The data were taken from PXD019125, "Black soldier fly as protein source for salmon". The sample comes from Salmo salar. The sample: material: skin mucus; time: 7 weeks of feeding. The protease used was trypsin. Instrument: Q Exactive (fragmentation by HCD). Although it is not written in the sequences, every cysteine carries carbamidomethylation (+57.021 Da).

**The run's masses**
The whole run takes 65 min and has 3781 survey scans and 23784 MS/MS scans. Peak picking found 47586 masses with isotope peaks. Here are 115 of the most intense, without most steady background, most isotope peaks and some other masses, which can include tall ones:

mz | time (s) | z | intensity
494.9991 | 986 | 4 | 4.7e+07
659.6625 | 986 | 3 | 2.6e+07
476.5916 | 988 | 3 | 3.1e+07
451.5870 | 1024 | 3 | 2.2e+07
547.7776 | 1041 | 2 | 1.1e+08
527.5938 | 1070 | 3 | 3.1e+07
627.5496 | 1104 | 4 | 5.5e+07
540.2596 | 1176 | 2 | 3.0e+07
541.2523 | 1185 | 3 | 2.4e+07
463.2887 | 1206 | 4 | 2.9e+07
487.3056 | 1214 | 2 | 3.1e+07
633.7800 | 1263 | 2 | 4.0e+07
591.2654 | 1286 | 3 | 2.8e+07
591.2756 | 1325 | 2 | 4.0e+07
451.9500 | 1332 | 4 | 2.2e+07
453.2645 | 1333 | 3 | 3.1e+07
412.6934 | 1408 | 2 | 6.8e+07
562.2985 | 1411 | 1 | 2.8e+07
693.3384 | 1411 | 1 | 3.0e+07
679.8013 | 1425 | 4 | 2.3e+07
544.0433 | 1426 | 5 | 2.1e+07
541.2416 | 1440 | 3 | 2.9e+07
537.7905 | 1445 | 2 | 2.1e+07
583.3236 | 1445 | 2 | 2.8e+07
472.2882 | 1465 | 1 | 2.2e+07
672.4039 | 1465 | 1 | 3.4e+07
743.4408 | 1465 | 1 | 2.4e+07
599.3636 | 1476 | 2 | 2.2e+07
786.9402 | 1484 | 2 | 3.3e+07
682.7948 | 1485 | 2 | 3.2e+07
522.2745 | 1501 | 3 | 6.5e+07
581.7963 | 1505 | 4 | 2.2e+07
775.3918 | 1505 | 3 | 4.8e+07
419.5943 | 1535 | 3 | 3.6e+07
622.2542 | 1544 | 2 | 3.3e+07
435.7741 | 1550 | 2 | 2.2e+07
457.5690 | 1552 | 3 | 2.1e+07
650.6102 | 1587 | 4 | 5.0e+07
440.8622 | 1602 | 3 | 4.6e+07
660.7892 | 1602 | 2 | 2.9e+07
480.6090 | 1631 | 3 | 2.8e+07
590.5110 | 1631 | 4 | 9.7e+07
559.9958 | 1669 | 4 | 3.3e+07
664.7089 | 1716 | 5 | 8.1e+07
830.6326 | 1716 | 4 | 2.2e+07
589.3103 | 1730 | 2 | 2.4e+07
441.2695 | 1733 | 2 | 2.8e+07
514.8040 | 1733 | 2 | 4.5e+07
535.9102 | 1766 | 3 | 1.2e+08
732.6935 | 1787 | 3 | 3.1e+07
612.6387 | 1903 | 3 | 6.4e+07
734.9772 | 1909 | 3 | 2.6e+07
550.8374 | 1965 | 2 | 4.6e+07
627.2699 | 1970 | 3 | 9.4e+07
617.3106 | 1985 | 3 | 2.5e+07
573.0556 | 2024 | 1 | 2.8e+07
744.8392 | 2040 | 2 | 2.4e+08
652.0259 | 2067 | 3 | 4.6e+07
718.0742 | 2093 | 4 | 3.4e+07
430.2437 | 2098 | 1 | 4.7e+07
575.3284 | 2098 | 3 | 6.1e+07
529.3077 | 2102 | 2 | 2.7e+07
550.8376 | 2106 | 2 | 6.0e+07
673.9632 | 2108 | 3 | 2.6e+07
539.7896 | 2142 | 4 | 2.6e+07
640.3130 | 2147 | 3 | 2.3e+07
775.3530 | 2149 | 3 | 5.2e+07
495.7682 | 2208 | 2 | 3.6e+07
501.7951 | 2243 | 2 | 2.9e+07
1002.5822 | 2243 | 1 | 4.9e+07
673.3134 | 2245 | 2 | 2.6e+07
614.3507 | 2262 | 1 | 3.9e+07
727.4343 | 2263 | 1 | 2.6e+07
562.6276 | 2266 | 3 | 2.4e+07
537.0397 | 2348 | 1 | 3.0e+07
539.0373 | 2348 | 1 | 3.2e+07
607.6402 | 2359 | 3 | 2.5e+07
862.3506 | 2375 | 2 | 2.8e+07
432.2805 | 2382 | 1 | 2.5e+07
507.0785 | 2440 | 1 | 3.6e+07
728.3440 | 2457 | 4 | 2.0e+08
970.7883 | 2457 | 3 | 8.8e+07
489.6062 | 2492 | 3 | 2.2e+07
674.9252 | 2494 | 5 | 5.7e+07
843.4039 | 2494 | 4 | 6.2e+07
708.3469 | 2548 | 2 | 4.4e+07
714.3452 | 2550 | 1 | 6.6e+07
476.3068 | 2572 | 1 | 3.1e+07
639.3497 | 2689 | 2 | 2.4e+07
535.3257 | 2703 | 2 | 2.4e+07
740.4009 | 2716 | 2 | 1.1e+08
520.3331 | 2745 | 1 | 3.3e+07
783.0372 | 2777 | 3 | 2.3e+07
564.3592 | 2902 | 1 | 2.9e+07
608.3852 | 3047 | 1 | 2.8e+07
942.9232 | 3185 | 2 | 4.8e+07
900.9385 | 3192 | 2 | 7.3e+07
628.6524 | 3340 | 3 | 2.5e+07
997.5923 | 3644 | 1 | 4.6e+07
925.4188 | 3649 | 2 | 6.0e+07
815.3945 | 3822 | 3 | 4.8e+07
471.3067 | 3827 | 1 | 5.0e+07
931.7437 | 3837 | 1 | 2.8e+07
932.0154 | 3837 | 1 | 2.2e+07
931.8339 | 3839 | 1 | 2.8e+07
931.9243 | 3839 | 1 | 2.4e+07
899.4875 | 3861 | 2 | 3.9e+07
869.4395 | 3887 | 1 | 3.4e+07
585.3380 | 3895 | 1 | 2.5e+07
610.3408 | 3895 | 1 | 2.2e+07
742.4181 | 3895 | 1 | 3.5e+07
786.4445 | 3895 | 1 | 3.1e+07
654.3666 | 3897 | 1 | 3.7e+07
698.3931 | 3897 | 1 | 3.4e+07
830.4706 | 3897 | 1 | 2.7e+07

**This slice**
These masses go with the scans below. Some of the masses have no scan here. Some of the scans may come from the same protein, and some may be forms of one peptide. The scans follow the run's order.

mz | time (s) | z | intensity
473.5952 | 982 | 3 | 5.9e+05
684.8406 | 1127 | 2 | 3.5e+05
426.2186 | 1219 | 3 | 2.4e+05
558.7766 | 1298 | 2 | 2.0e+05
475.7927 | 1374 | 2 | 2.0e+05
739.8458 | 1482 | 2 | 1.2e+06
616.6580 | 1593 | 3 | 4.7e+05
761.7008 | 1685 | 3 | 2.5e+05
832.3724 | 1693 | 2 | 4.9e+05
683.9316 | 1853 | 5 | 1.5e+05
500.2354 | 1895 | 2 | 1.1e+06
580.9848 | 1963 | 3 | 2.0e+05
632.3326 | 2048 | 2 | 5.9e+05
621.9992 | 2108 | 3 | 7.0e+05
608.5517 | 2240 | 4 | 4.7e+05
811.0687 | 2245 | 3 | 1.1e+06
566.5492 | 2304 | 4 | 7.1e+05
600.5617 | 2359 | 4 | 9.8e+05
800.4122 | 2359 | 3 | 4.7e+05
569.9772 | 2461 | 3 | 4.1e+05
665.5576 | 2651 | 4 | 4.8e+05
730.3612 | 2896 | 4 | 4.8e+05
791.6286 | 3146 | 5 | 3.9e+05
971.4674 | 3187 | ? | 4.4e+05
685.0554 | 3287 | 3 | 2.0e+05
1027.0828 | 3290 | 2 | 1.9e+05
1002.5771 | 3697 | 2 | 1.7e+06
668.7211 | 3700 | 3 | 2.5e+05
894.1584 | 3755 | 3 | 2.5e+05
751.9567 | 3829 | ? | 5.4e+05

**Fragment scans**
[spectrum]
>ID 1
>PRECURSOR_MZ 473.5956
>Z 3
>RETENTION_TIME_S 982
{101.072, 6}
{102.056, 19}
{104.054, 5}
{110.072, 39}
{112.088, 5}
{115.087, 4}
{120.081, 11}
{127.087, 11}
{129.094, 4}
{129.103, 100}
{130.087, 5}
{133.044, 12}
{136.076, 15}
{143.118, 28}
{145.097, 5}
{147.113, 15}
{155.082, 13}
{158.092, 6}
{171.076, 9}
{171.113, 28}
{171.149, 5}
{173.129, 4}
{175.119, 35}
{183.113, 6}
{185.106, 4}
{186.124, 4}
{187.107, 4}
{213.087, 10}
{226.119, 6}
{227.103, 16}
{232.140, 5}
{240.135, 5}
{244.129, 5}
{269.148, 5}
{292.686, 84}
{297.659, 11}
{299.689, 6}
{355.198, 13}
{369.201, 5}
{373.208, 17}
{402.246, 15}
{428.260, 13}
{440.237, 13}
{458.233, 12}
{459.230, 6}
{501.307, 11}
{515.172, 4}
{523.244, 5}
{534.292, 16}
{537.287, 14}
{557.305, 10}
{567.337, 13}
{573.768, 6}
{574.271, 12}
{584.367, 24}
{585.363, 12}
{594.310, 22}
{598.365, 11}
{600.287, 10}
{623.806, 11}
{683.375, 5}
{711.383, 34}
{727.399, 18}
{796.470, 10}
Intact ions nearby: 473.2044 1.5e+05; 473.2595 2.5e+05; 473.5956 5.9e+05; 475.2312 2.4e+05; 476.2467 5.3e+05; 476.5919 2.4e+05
What each peak is: no ion series assigned
Best candidate: none found

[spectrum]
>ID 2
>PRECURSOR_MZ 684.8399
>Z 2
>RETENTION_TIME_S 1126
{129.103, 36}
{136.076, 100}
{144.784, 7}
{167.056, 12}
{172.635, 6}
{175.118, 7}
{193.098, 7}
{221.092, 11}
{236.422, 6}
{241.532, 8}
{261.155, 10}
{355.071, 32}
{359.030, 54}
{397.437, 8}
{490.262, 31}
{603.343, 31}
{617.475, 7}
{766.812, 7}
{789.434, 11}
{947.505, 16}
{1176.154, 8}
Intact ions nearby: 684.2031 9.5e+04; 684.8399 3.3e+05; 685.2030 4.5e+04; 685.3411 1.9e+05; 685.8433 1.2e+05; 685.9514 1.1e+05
What each peak is:
- y2 +NK, 261.155
- y4 +TQ, 490.262
- y5 +I, 603.343
- y7 +SV, 789.434
- y9 +GT, 947.505
- b2 +YG, 221.092
- y1-H2O, 129.103
- a2, 193.098
- immonium Y, 136.076
Best candidate: YGGGSGTSVITQNK (0.90)

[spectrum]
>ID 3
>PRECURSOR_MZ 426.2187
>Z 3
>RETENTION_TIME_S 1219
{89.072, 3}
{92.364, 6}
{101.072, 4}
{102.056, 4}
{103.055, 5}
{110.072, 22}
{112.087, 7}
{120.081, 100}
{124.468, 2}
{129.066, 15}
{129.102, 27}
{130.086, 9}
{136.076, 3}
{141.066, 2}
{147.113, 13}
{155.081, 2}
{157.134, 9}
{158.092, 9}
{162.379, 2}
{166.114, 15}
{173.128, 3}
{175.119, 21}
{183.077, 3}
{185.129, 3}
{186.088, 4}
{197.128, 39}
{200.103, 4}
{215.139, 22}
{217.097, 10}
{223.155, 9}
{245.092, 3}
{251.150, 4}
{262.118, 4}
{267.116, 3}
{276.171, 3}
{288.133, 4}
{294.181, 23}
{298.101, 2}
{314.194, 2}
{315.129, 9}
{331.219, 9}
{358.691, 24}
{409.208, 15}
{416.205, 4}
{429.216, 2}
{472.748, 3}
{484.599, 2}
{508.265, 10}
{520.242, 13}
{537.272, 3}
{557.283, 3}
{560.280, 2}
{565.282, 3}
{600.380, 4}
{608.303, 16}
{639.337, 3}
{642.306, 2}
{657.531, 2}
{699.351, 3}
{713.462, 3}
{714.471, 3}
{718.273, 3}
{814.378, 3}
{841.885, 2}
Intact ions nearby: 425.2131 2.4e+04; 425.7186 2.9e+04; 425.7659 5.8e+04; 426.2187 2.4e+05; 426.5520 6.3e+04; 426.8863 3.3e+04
What each peak is:
- y1 +R, 175.119
- y2 +R, 331.219
- y2 2+, 166.114
- y6 2+, 358.691
- y7 2+ +D, 416.205
- y8 2+ +L, 472.748
- y9 2+ +A, 508.265
- y10 2+ +N, 565.282
- b2 +FN, 262.118
- y1-NH3, 158.092
- y2-NH3, 314.194
- y6-NH3, 699.351
- b2-NH3, 245.092
- b4-NH3, 429.216
- b8-NH3, 814.378
- immonium R-NH3, 112.087
- immonium F, 120.081
Best candidate: FNALDGNVDRR (0.99)

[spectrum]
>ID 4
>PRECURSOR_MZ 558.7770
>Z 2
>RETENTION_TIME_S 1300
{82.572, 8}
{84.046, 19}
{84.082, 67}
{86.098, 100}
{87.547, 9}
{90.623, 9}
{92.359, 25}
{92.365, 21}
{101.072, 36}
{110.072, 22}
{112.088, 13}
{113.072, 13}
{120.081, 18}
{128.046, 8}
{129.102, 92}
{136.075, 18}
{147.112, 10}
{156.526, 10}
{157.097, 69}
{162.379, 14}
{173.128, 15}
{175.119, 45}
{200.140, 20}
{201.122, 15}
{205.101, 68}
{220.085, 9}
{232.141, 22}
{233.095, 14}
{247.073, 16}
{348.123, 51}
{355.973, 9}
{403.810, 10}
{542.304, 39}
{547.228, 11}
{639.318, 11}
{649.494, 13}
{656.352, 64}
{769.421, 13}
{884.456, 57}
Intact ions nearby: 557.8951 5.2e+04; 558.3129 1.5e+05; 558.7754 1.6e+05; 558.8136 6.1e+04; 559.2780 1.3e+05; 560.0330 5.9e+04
What each peak is:
- y1 +R, 175.119
- y6, 542.304
- y7 +N, 656.352
- y9 +DI, 884.456
- b2 +TM, 233.095
- b3 +D, 348.123
- y7-NH3, 639.318
- a2, 205.101
- int MD, 247.073
- immonium L/I, 86.098
- immonium R-NH3, 112.088
Best candidate: TMDINGPAAAR (0.99)

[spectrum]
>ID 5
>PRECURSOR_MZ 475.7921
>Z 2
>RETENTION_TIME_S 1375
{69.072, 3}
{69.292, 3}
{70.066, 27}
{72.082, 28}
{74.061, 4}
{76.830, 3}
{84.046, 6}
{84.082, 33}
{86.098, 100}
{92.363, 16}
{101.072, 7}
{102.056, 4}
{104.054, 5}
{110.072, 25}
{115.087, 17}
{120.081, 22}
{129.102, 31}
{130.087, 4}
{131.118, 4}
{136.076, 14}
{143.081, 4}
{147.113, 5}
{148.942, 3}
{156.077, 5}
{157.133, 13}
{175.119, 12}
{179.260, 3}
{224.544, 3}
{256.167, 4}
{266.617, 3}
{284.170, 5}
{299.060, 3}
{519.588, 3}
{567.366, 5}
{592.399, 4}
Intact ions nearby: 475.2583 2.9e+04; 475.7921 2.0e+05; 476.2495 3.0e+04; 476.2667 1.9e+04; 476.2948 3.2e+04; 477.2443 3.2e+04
What each peak is:
- y1 +K, 147.113
- y2 +H, 284.170
- y5 +GLL, 567.366
- b2 +AA, 143.081
- b3 +L, 256.167
- y1-H2O, 129.102
- y1-NH3, 130.087
- a2, 115.087
- immonium Q-NH3, 84.046
- immonium K-NH3, 84.082
- immonium L/I, 86.098
- immonium Q, 101.072
- immonium H, 110.072
Best candidate: AALQGLLHK (0.98)

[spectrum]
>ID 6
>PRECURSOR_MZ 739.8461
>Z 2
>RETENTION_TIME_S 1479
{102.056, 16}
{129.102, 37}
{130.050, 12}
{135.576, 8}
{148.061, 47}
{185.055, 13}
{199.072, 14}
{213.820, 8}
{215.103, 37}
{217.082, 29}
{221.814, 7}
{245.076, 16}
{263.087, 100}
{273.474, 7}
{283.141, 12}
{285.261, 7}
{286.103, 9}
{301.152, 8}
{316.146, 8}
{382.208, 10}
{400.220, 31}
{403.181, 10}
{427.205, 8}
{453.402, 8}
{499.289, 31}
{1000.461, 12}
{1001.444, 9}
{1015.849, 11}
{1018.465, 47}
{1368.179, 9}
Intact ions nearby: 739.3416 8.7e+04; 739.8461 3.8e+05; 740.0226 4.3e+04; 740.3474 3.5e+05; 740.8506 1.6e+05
What each peak is:
- y1 +E, 148.061
- y2 +D, 263.087
- b3 +DGK, 301.152
- b4 +V, 400.220
- b5 +V, 499.289
- b10, 1018.465
- y1-H2O, 130.050
- y2-H2O, 245.076
- b3-H2O, 283.141
- b4-H2O, 382.208
- b10-H2O, 1000.461
- b10-NH3, 1001.444
- int SE-H2O, 199.072
- int VD, 215.103
- int SE, 217.082
- int VSES, 403.181
- immonium E, 102.056
Best candidate: DGKVVSESSEVVDE (0.90)

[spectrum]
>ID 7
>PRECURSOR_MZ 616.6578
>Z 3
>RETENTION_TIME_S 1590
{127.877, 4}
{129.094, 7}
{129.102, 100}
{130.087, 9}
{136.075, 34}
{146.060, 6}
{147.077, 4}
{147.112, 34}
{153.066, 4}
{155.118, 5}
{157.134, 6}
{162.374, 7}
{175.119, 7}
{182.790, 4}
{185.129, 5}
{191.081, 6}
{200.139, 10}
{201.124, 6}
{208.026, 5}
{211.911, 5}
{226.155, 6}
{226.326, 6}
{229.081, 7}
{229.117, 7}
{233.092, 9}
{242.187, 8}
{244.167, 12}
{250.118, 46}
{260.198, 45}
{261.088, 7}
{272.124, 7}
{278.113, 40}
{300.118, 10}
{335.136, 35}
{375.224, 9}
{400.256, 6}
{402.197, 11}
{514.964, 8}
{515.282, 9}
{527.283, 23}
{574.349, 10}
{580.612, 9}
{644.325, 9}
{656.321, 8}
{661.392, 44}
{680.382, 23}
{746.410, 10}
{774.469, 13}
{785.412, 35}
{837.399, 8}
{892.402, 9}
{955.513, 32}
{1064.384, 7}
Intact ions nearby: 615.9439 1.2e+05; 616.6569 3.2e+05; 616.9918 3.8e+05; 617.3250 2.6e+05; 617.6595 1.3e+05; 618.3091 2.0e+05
What each peak is:
- y1 +K, 147.112
- y2 +L, 260.198
- y3 +D, 375.224
- y5 +AK, 574.349
- y6 +S, 661.392
- y7 +I, 774.469
- b2 +(ac)-AD, 229.081
- b3 +A, 300.118
- b5 +KV, 527.283
- b6 +E, 656.321
- y1-H2O, 129.102
- y1-NH3, 130.087
- y2-H2O, 242.187
- a3, 272.124
- int ISAK, 400.256
- int SAKD, 402.197
Best candidate: (ac)-ADAKVETSTEISAKDLK (0.99)

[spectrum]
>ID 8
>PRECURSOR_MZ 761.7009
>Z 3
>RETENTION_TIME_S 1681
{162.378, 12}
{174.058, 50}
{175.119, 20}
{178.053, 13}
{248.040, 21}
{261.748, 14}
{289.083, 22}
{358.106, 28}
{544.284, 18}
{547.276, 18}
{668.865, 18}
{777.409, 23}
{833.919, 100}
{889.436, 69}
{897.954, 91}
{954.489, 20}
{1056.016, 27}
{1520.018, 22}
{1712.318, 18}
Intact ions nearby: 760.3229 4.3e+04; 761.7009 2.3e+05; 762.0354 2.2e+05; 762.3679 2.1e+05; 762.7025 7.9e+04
What each peak is:
- y1 +R, 175.119
- y12 2+, 668.865
- y15 2+ +NSE, 833.919
- y16 2+ +Q, 897.954
- y17 2+ +L, 954.489
- b1 +(ac)-M, 174.058
- b2 +D, 289.083
- y16-NH3 2+, 889.436
- b3-H2O, 358.106
Best candidate: (ac)-MDSLQNSELHQSNVAQAGRR (0.90)

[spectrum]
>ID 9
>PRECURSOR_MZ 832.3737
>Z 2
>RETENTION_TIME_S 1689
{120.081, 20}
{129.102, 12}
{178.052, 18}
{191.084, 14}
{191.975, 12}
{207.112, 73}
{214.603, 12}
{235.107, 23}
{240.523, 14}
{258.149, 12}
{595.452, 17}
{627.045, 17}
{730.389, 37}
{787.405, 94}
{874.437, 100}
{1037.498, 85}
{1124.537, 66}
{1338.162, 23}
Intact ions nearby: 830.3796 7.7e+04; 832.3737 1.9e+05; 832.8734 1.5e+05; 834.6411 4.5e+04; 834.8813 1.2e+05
What each peak is:
- y7, 730.389
- y8 +G, 787.405
- y9 +S, 874.437
- y10 +Y, 1037.498
- y11 +S, 1124.537
- b2 +SF, 235.107
- a2, 207.112
- immonium F, 120.081
Best candidate: SFSSMSYSGPSQGVSR (0.90)

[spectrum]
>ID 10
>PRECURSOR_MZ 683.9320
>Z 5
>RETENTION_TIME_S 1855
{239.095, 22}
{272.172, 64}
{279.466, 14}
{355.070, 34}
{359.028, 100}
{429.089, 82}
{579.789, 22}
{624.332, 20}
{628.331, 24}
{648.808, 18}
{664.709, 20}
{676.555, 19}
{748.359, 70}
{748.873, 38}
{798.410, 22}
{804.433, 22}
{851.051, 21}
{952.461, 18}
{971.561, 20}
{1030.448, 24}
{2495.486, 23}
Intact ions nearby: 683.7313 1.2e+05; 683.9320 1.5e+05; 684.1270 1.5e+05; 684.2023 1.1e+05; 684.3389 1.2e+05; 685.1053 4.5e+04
What each peak is:
- y2 +PR, 272.172
- y14 2+, 748.359
- y19 2+, 1030.448
- b11 2+, 628.331
Best candidate: HYKANGLSWVVVGDDNYGEGSSREHAALEPR selected as M+2 (0.60)

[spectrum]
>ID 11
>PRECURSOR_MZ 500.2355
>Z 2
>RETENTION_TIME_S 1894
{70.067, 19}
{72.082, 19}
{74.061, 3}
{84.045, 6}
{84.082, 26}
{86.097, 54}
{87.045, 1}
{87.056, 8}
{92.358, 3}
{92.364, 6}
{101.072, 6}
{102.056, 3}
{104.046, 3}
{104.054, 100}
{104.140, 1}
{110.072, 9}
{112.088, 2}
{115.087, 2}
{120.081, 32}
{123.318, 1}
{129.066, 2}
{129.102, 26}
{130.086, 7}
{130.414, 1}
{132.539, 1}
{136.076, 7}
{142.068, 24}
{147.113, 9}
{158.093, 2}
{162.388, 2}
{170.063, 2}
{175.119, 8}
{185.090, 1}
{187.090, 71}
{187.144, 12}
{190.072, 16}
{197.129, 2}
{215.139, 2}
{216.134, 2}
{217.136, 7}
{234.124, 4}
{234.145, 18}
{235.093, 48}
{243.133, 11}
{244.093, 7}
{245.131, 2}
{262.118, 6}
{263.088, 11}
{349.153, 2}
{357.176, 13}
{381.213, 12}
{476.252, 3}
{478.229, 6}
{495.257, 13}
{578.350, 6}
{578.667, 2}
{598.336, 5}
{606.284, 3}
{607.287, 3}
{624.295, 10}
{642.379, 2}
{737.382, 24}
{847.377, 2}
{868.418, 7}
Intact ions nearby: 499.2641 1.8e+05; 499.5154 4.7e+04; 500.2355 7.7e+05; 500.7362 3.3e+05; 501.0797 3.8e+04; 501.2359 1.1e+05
What each peak is:
- y1 +K, 147.113
- y2 +S, 234.145
- y3 +F, 381.213
- y4 +N, 495.257
- y5 +E, 624.295
- y6 +L, 737.382
- y7 +M, 868.418
- b2 +MM, 263.088
- y1-H2O, 129.102
- y1-NH3, 130.086
- y2-H2O, 216.134
- y4-NH3, 478.229
- y5-H2O, 606.284
- a2, 235.093
- int LE-CO, 215.139
- int ML-CO, 217.136
- int NF-CO, 234.124
- int LE, 243.133
- int EN, 244.093
- int ML, 245.131
- int NF, 262.118
- int NFS, 349.153
- int LEN, 357.176
- immonium E-H2O, 84.045
- immonium K-NH3, 84.082
- immonium L/I, 86.097
- immonium N, 87.056
- immonium E, 102.056
- immonium M, 104.054
- immonium F, 120.081
Best candidate: MMLENFSK (0.99)

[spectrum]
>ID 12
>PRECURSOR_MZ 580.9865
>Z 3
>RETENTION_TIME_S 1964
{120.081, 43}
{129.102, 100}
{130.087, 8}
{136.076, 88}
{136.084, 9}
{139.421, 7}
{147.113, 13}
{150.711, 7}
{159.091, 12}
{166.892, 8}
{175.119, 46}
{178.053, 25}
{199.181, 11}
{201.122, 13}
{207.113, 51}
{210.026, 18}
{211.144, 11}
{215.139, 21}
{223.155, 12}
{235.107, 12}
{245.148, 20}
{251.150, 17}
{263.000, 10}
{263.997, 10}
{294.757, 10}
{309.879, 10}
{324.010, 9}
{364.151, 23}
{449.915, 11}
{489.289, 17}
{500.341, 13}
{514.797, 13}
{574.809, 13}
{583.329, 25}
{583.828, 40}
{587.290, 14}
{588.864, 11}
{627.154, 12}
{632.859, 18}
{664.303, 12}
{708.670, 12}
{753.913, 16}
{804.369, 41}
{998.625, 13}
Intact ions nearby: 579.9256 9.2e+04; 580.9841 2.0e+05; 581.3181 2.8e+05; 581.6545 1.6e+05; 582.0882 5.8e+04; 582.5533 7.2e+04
What each peak is:
- y1 +R, 175.119
- y4 +GTR, 489.289
- y4 2+, 245.148
- y9 2+, 514.797
- y10 2+ +H, 583.329
- y11 2+ +V, 632.859
- y13 2+ +EI, 753.913
- b2 +YA, 235.107
- b3 +E, 364.151
- y5-NH3, 587.290
- y10-NH3 2+, 574.809
- a2, 207.113
- immonium Y, 136.076
Best candidate: YAEIVHLTLPDGTRR (0.99)

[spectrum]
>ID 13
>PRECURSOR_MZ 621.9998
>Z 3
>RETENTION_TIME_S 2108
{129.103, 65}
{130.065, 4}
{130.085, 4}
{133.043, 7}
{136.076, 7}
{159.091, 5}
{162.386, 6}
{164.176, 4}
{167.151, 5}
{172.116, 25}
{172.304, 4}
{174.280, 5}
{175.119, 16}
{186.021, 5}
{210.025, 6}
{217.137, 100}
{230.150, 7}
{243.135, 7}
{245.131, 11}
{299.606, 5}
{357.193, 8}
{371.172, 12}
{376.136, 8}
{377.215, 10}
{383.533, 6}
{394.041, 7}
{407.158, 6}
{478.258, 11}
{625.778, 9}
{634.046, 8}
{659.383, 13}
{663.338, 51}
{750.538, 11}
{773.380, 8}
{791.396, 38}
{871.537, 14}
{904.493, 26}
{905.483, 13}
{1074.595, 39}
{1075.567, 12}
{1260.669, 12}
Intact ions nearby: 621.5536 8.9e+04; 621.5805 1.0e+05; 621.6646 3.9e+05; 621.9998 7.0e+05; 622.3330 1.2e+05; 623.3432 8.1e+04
What each peak is:
- y1 +R, 175.119
- y3 +TT, 377.215
- y4 +T, 478.258
- y6 +GQ, 663.338
- y7 +Q, 791.396
- y8 +L, 904.493
- y10 +GL, 1074.595
- y11 +W, 1260.669
- b2 +ML, 245.131
- y7-H2O, 773.380
- a2, 217.137
- int TK, 230.150
- int LE, 243.135
- int WGL, 357.193
- immonium W, 159.091
Best candidate: MLETKWGLLQGQTTTR selected as M+1 (0.99)

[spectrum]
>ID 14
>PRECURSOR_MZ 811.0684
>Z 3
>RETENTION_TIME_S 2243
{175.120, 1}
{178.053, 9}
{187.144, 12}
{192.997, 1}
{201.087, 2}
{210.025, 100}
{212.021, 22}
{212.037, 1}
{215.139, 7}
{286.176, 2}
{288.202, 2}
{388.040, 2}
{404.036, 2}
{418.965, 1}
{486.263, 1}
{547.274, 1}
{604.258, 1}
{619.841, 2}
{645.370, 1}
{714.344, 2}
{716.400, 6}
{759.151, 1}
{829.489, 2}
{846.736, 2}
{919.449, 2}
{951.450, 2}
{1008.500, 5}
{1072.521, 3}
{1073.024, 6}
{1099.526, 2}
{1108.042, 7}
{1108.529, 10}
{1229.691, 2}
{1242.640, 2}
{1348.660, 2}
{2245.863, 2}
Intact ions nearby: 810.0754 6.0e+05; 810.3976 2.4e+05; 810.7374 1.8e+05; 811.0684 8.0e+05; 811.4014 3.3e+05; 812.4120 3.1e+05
What each peak is:
- y6, 645.370
- y7 +A, 716.400
- y8 +L, 829.489
- y17 2+, 951.450
- y19 2+ +EI, 1072.521
- y20 2+ +A, 1108.042
- b2 +TL, 215.139
- b3 +A, 286.176
- y20-NH3 2+, 1099.526
- a2, 187.144
- y19 2+ 13C, 1073.024
Best candidate: TLAEINENRDDAEELAAQRLSA selected as M+2 (0.90)

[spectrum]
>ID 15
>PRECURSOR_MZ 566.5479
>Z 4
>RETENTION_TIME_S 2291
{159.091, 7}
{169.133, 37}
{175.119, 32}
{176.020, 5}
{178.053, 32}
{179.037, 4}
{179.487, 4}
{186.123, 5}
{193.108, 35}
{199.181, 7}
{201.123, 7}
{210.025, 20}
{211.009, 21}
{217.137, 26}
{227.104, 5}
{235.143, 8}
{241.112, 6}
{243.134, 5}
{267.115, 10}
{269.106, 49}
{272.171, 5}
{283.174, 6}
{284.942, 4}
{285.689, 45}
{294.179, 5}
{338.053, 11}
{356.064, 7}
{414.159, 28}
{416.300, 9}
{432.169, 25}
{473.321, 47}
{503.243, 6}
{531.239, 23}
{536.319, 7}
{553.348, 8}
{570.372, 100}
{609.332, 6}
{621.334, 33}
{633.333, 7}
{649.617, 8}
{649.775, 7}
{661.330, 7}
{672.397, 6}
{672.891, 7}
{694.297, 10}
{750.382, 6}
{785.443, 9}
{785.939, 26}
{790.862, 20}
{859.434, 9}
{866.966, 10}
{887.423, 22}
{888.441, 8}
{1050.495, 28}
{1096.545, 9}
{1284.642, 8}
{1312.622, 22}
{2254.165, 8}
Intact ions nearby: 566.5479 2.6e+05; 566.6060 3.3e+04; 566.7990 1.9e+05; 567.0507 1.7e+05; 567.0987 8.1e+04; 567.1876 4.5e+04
What each peak is:
- y1 +R, 175.119
- y3 +KL, 416.300
- y4 +G, 473.321
- y5 +P, 570.372
- y5 2+, 285.689
- y11 2+, 672.397
- y13 2+ +PE, 785.443
- y14 2+ +Y, 866.966
- b2 +HM, 269.106
- b3 +Y, 432.169
- b4 +V, 531.239
- b5 +Y, 694.297
- b12 2+, 790.862
- y5-NH3, 553.348
- b3-H2O, 414.159
- b14-NH3 2+, 887.423
- a2, 241.112
- a4, 503.243
- int GK, 186.123
- int PE, 227.104
- int IE, 243.134
- int PGK, 283.174
Best candidate: HMYVYPEFRDIEIPGKLR (0.99)

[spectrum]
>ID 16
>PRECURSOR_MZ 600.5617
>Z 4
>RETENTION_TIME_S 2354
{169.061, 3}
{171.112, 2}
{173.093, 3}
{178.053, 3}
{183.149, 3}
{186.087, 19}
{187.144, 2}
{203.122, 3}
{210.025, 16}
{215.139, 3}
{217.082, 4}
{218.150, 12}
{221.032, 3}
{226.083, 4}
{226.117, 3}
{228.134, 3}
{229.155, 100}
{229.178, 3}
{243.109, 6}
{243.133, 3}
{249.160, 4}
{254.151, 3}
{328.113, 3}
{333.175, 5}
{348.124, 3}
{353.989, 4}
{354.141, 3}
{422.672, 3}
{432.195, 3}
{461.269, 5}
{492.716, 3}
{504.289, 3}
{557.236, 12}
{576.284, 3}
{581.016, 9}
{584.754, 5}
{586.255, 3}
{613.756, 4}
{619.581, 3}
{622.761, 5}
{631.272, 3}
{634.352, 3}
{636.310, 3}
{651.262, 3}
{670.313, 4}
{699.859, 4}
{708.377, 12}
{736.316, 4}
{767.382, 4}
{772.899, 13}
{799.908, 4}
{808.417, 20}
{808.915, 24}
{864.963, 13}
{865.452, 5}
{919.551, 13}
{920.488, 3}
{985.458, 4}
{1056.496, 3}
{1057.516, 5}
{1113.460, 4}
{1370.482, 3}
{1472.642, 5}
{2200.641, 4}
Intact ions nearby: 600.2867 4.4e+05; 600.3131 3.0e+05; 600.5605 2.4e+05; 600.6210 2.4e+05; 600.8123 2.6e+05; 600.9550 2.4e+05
What each peak is:
- y2 +AK, 218.150
- y3 +D, 333.175
- y4 +K, 461.269
- y13 2+, 708.377
- y14 2+ +E, 772.899
- y15 2+ +A, 808.417
- y16 2+ +I, 864.963
- b2 +AN, 186.087
- b6, 670.313
- y13-NH3 2+, 699.859
- y15-NH3 2+, 799.908
- b2-NH3, 169.061
- y15 2+ 13C, 808.915
Best candidate: ANLENQIAEAEERGEIAVKDAK selected as M+1 (0.90)

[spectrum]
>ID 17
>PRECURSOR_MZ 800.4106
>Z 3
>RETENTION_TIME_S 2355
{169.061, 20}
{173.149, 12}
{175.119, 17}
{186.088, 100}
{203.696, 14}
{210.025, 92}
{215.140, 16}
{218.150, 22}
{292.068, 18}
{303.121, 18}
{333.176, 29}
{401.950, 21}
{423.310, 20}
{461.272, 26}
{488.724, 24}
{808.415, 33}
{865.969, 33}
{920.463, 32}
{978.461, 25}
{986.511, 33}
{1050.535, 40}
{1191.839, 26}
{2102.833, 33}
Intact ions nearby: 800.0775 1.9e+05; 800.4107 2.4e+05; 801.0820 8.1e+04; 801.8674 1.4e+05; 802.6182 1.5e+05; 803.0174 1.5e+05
What each peak is:
- y2 +AK, 218.150
- y3 +D, 333.176
- y4 +K, 461.272
- y15 2+, 808.415
- y19 2+, 1050.535
- b2 +AN, 186.088
- b2-NH3, 169.061
Best candidate: ANLENQIAEAEERGEIAVKDAK selected as M+1 (0.90)

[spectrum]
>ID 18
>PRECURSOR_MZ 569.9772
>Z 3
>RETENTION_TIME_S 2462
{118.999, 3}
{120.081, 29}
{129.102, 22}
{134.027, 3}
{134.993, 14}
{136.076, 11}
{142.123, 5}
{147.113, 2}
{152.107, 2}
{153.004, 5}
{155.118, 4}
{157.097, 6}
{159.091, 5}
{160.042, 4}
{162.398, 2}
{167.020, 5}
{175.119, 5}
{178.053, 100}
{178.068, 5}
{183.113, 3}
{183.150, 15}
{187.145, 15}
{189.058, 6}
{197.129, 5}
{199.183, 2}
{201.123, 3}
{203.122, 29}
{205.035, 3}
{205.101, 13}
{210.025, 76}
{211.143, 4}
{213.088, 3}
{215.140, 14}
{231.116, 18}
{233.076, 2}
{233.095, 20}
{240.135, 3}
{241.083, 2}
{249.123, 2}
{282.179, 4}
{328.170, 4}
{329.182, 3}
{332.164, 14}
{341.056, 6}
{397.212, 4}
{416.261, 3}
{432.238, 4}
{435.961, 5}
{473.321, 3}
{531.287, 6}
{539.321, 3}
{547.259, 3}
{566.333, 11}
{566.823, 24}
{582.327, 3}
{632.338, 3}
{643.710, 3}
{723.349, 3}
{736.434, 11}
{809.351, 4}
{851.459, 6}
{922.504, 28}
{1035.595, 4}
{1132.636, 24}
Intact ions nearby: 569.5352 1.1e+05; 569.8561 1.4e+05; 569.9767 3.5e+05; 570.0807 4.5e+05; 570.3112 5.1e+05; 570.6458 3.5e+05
What each peak is:
- y1 +K, 147.113
- y4 +YQK, 566.333
- y6 +GL, 736.434
- y7 +D, 851.459
- y8 +A, 922.504
- y9 +I, 1035.595
- y10 +P, 1132.636
- y10 2+, 566.823
- y11 2+ +M, 632.338
- b2 +IT, 215.140
- y1-H2O, 129.102
- b2-H2O, 197.129
- b3-H2O, 328.170
- a2, 187.145
- int TMV, 332.164
- int PIAD, 397.212
- immonium Y, 136.076
Best candidate: ITMVMPIADGLYQKK (0.99)

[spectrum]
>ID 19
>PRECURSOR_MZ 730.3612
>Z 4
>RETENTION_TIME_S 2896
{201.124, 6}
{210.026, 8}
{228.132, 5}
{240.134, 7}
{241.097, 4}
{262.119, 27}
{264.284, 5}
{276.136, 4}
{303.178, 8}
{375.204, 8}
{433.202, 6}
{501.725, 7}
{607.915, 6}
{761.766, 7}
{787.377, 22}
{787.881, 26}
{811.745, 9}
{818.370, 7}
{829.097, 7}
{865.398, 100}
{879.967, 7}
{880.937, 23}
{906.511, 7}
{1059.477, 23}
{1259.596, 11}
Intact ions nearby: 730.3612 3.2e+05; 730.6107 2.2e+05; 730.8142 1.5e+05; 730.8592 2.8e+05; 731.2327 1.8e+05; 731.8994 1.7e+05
What each peak is:
- y8, 865.398
- y8 2+, 433.202
- y9 2+ +H, 501.725
- y10 +G, 1059.477
- y12 +SL, 1259.596
- y16 2+, 787.377
- b3 +VGA, 228.132
- int SL, 201.124
- int APA, 240.134
- int FN, 262.119
- int FGA, 276.136
- int FNL, 375.204
- y16 2+ 13C, 787.881
Best candidate: VGAPAMEKFNLWGGSLSLGHPFGATGCR selected as M+1 (0.60)

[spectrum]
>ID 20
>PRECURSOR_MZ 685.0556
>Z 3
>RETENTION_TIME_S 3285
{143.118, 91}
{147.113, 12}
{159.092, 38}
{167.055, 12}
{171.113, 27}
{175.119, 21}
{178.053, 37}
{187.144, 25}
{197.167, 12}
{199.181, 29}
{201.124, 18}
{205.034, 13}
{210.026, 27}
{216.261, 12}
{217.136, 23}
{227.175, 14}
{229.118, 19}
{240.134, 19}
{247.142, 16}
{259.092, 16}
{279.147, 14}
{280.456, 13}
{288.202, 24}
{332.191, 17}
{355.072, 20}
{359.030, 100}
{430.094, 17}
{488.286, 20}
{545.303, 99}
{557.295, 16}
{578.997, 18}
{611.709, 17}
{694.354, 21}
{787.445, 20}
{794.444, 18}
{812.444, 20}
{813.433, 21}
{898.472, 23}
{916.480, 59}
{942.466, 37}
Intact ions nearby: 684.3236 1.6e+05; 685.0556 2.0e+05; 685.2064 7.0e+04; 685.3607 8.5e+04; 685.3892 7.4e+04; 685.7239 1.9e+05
What each peak is:
- y1 +K, 147.113
- y3 +GQ, 332.191
- y5 +GV, 488.286
- y6 +G, 545.303
- y8 +EL, 787.445
- y9 +E, 916.480
- b2 +IL, 227.175
- b7, 812.444
- y9-H2O, 898.472
- b7-H2O, 794.444
- a2, 199.181
Best candidate: ILLEQQSLLVEELGGVGQK (0.90)

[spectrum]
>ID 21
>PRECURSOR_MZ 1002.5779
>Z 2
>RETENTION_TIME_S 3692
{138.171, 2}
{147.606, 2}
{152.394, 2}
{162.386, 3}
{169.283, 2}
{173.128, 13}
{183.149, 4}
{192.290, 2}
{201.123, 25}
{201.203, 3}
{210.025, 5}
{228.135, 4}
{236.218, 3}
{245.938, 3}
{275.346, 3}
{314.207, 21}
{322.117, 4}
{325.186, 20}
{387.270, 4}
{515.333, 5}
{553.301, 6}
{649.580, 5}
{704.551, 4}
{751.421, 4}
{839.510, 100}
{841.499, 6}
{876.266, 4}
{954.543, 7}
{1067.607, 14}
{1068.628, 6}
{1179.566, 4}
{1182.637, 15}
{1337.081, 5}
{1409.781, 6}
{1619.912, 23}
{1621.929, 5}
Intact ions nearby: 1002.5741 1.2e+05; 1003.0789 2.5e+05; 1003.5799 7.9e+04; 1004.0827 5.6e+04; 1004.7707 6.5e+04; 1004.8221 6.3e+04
What each peak is:
- y3 +IVR, 387.270
- y4 +Q, 515.333
- y7 +PNI, 839.510
- y8 +D, 954.543
- y9 +I, 1067.607
- y10 +D, 1182.637
- y12 +NL, 1409.781
- y14 +PL, 1619.912
- b2 +SL, 201.123
- b3 +L, 314.207
- a2, 173.128
- int LN, 228.135
- int PLN, 325.186
- int PLNLD, 553.301
Best candidate: SLLAPLNLDIDPNIQIVR (0.99)

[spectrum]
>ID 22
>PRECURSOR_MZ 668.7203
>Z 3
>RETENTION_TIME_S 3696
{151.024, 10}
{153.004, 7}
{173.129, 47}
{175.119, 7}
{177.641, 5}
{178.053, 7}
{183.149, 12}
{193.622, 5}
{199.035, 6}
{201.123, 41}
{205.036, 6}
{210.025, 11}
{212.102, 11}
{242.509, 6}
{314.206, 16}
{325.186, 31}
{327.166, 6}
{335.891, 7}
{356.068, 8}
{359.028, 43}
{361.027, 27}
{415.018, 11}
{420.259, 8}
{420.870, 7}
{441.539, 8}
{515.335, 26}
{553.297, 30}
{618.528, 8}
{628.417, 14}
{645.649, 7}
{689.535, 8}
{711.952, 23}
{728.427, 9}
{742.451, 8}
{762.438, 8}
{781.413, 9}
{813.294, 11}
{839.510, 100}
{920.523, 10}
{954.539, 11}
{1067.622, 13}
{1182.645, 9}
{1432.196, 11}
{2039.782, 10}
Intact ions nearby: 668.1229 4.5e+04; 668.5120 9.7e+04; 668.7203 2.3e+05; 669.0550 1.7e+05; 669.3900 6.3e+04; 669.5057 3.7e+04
Same neutral mass as scan 21, in a different charge state and at about the same time. Shared peaks include that scan's b2, b3, y4, y7, y8, y9 and y10.
What each peak is:
- y1 +R, 175.119
- y4 +QIV, 515.335
- y5 +I, 628.417
- y6 +N, 742.451
- y7 +P, 839.510
- y7 2+, 420.259
- y8 +D, 954.539
- y9 +I, 1067.622
- y10 +D, 1182.645
- b2 +SL, 201.123
- b3 +L, 314.206
- a2, 173.129
- int PN, 212.102
- int PLN, 325.186
- int PLNLD, 553.297
Best candidate: SLLAPLNLDIDPNIQIVR (0.99)

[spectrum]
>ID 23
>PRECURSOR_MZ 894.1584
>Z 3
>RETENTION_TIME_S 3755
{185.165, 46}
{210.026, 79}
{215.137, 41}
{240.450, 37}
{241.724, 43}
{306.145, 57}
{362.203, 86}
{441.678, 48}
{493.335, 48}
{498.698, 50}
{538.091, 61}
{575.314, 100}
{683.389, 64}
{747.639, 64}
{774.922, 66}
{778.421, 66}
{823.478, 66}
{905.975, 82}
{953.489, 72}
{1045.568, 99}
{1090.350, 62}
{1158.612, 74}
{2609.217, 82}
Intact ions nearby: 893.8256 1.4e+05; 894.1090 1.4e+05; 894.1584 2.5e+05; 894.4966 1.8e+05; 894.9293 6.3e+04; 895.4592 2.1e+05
What each peak is:
- y3 +SQK, 362.203
- y6 +GGV, 575.314
- b3 +SAF, 306.145
- b7, 823.478
Best candidate: SAFYKILLEQQSLLVEELGGVSQK selected as M+1 (0.60)

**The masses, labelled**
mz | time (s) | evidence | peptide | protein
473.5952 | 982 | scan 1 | no label | -
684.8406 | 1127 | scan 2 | YGGGSGTSVITQNK | Keratin, type II cytoskeletal 8 (A0A1S3LJL5) (or a close relative)
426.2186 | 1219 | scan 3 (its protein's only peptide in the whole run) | FNALDGNVDRR | nudt9 (rests on one peptide)
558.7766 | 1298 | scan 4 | TMDINGPAAAR | VATB2
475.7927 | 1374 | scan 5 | AALQGLLHK | ECHB
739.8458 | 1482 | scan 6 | DGKVVSESSEVVDE | Keratin, type II cytoskeletal 8 (A0A1S3LJL5) (or a close relative)
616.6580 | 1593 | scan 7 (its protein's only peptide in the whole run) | (ac)-ADAKVETSTEISAKDLK | PTMA (rests on one peptide)
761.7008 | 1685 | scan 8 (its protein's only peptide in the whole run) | (ac)-MDSLQNSELHQSNVAQAGRR | lpp60 (rests on one peptide)
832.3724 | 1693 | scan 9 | SFSSMSYSGPSQGVSR | Keratin, type II cytoskeletal 8 (A0A1S3LJL5) (or a close relative)
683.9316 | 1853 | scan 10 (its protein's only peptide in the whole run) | HYKANGLSWVVVGDDNYGEGSSREHAALEPR selected as M+2 (uncertain) | Aconitate hydratase, mitochondrial (A0ABM3EZB8), if the peptide is right (rests on one peptide)
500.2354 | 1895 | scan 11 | MMLENFSK | GSTO1
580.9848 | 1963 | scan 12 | YAEIVHLTLPDGTRR | VATB2
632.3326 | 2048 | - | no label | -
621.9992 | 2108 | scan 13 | MLETKWGLLQGQTTTR selected as M+1 | Keratin, type II cytoskeletal 8 (A0A1S3LJL5) (or a close relative)
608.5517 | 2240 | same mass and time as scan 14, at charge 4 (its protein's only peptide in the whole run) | TLAEINENRDDAEELAAQRLSA selected as M+2 | dc1i2 (rests on one peptide)
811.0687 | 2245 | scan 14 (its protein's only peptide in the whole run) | TLAEINENRDDAEELAAQRLSA selected as M+2 | dc1i2 (rests on one peptide)
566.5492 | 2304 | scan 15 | HMYVYPEFRDIEIPGKLR | erp44
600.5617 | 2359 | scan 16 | ANLENQIAEAEERGEIAVKDAK selected as M+1 | Keratin, type II cytoskeletal 8 (A0A1S3LJL5) (or a close relative)
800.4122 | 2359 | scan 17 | ANLENQIAEAEERGEIAVKDAK selected as M+1 | Keratin, type II cytoskeletal 8 (A0A1S3LJL5) (or a close relative)
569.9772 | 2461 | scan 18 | ITMVMPIADGLYQKK | Apoptosis-associated speck-like protein containing a CARD (A0AA97BBH7)
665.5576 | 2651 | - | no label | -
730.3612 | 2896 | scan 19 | VGAPAMEKFNLWGGSLSLGHPFGATGCR selected as M+1 (uncertain) | ECHB, if the peptide is right
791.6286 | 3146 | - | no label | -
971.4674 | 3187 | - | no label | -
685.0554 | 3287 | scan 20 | ILLEQQSLLVEELGGVGQK | Apoptosis-associated speck-like protein containing a CARD (A0AA97BBH7)
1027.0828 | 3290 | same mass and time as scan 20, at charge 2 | ILLEQQSLLVEELGGVGQK | Apoptosis-associated speck-like protein containing a CARD (A0AA97BBH7)
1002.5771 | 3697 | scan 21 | SLLAPLNLDIDPNIQIVR | Keratin, type II cytoskeletal 8 (A0A1S3LJL5) (or a close relative)
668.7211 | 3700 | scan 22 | SLLAPLNLDIDPNIQIVR | Keratin, type II cytoskeletal 8 (A0A1S3LJL5) (or a close relative)
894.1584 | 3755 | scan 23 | SAFYKILLEQQSLLVEELGGVSQK selected as M+1 (uncertain) | a variant or close relative of Apoptosis-associated speck-like protein containing a CARD (A0AA97BBH7), if the peptide is right
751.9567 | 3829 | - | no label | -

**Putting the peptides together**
- Scans 2, 6, 9, 13, 16, 17, 21 and 22: 6 peptides of Keratin, type II cytoskeletal 8 (LOC106566973, A0A1S3LJL5). These scans cover residues 22-37, 99-116, 146-161, 357-378, 496-509 and 521-534 of its 534 residues.
- Scans 4 and 12: 2 peptides of Vacuolar proton pump subunit B (VATB2, B5X274). These scans cover residues 9-19 and 58-72 of its 502 residues.
- Scans 18 and 20: 2 peptides of Apoptosis-associated speck-like protein containing a CARD (A0AA97BBH7). These scans cover residues 45-59 and 100-118 of its 118 residues. Scan 23 may belong here too.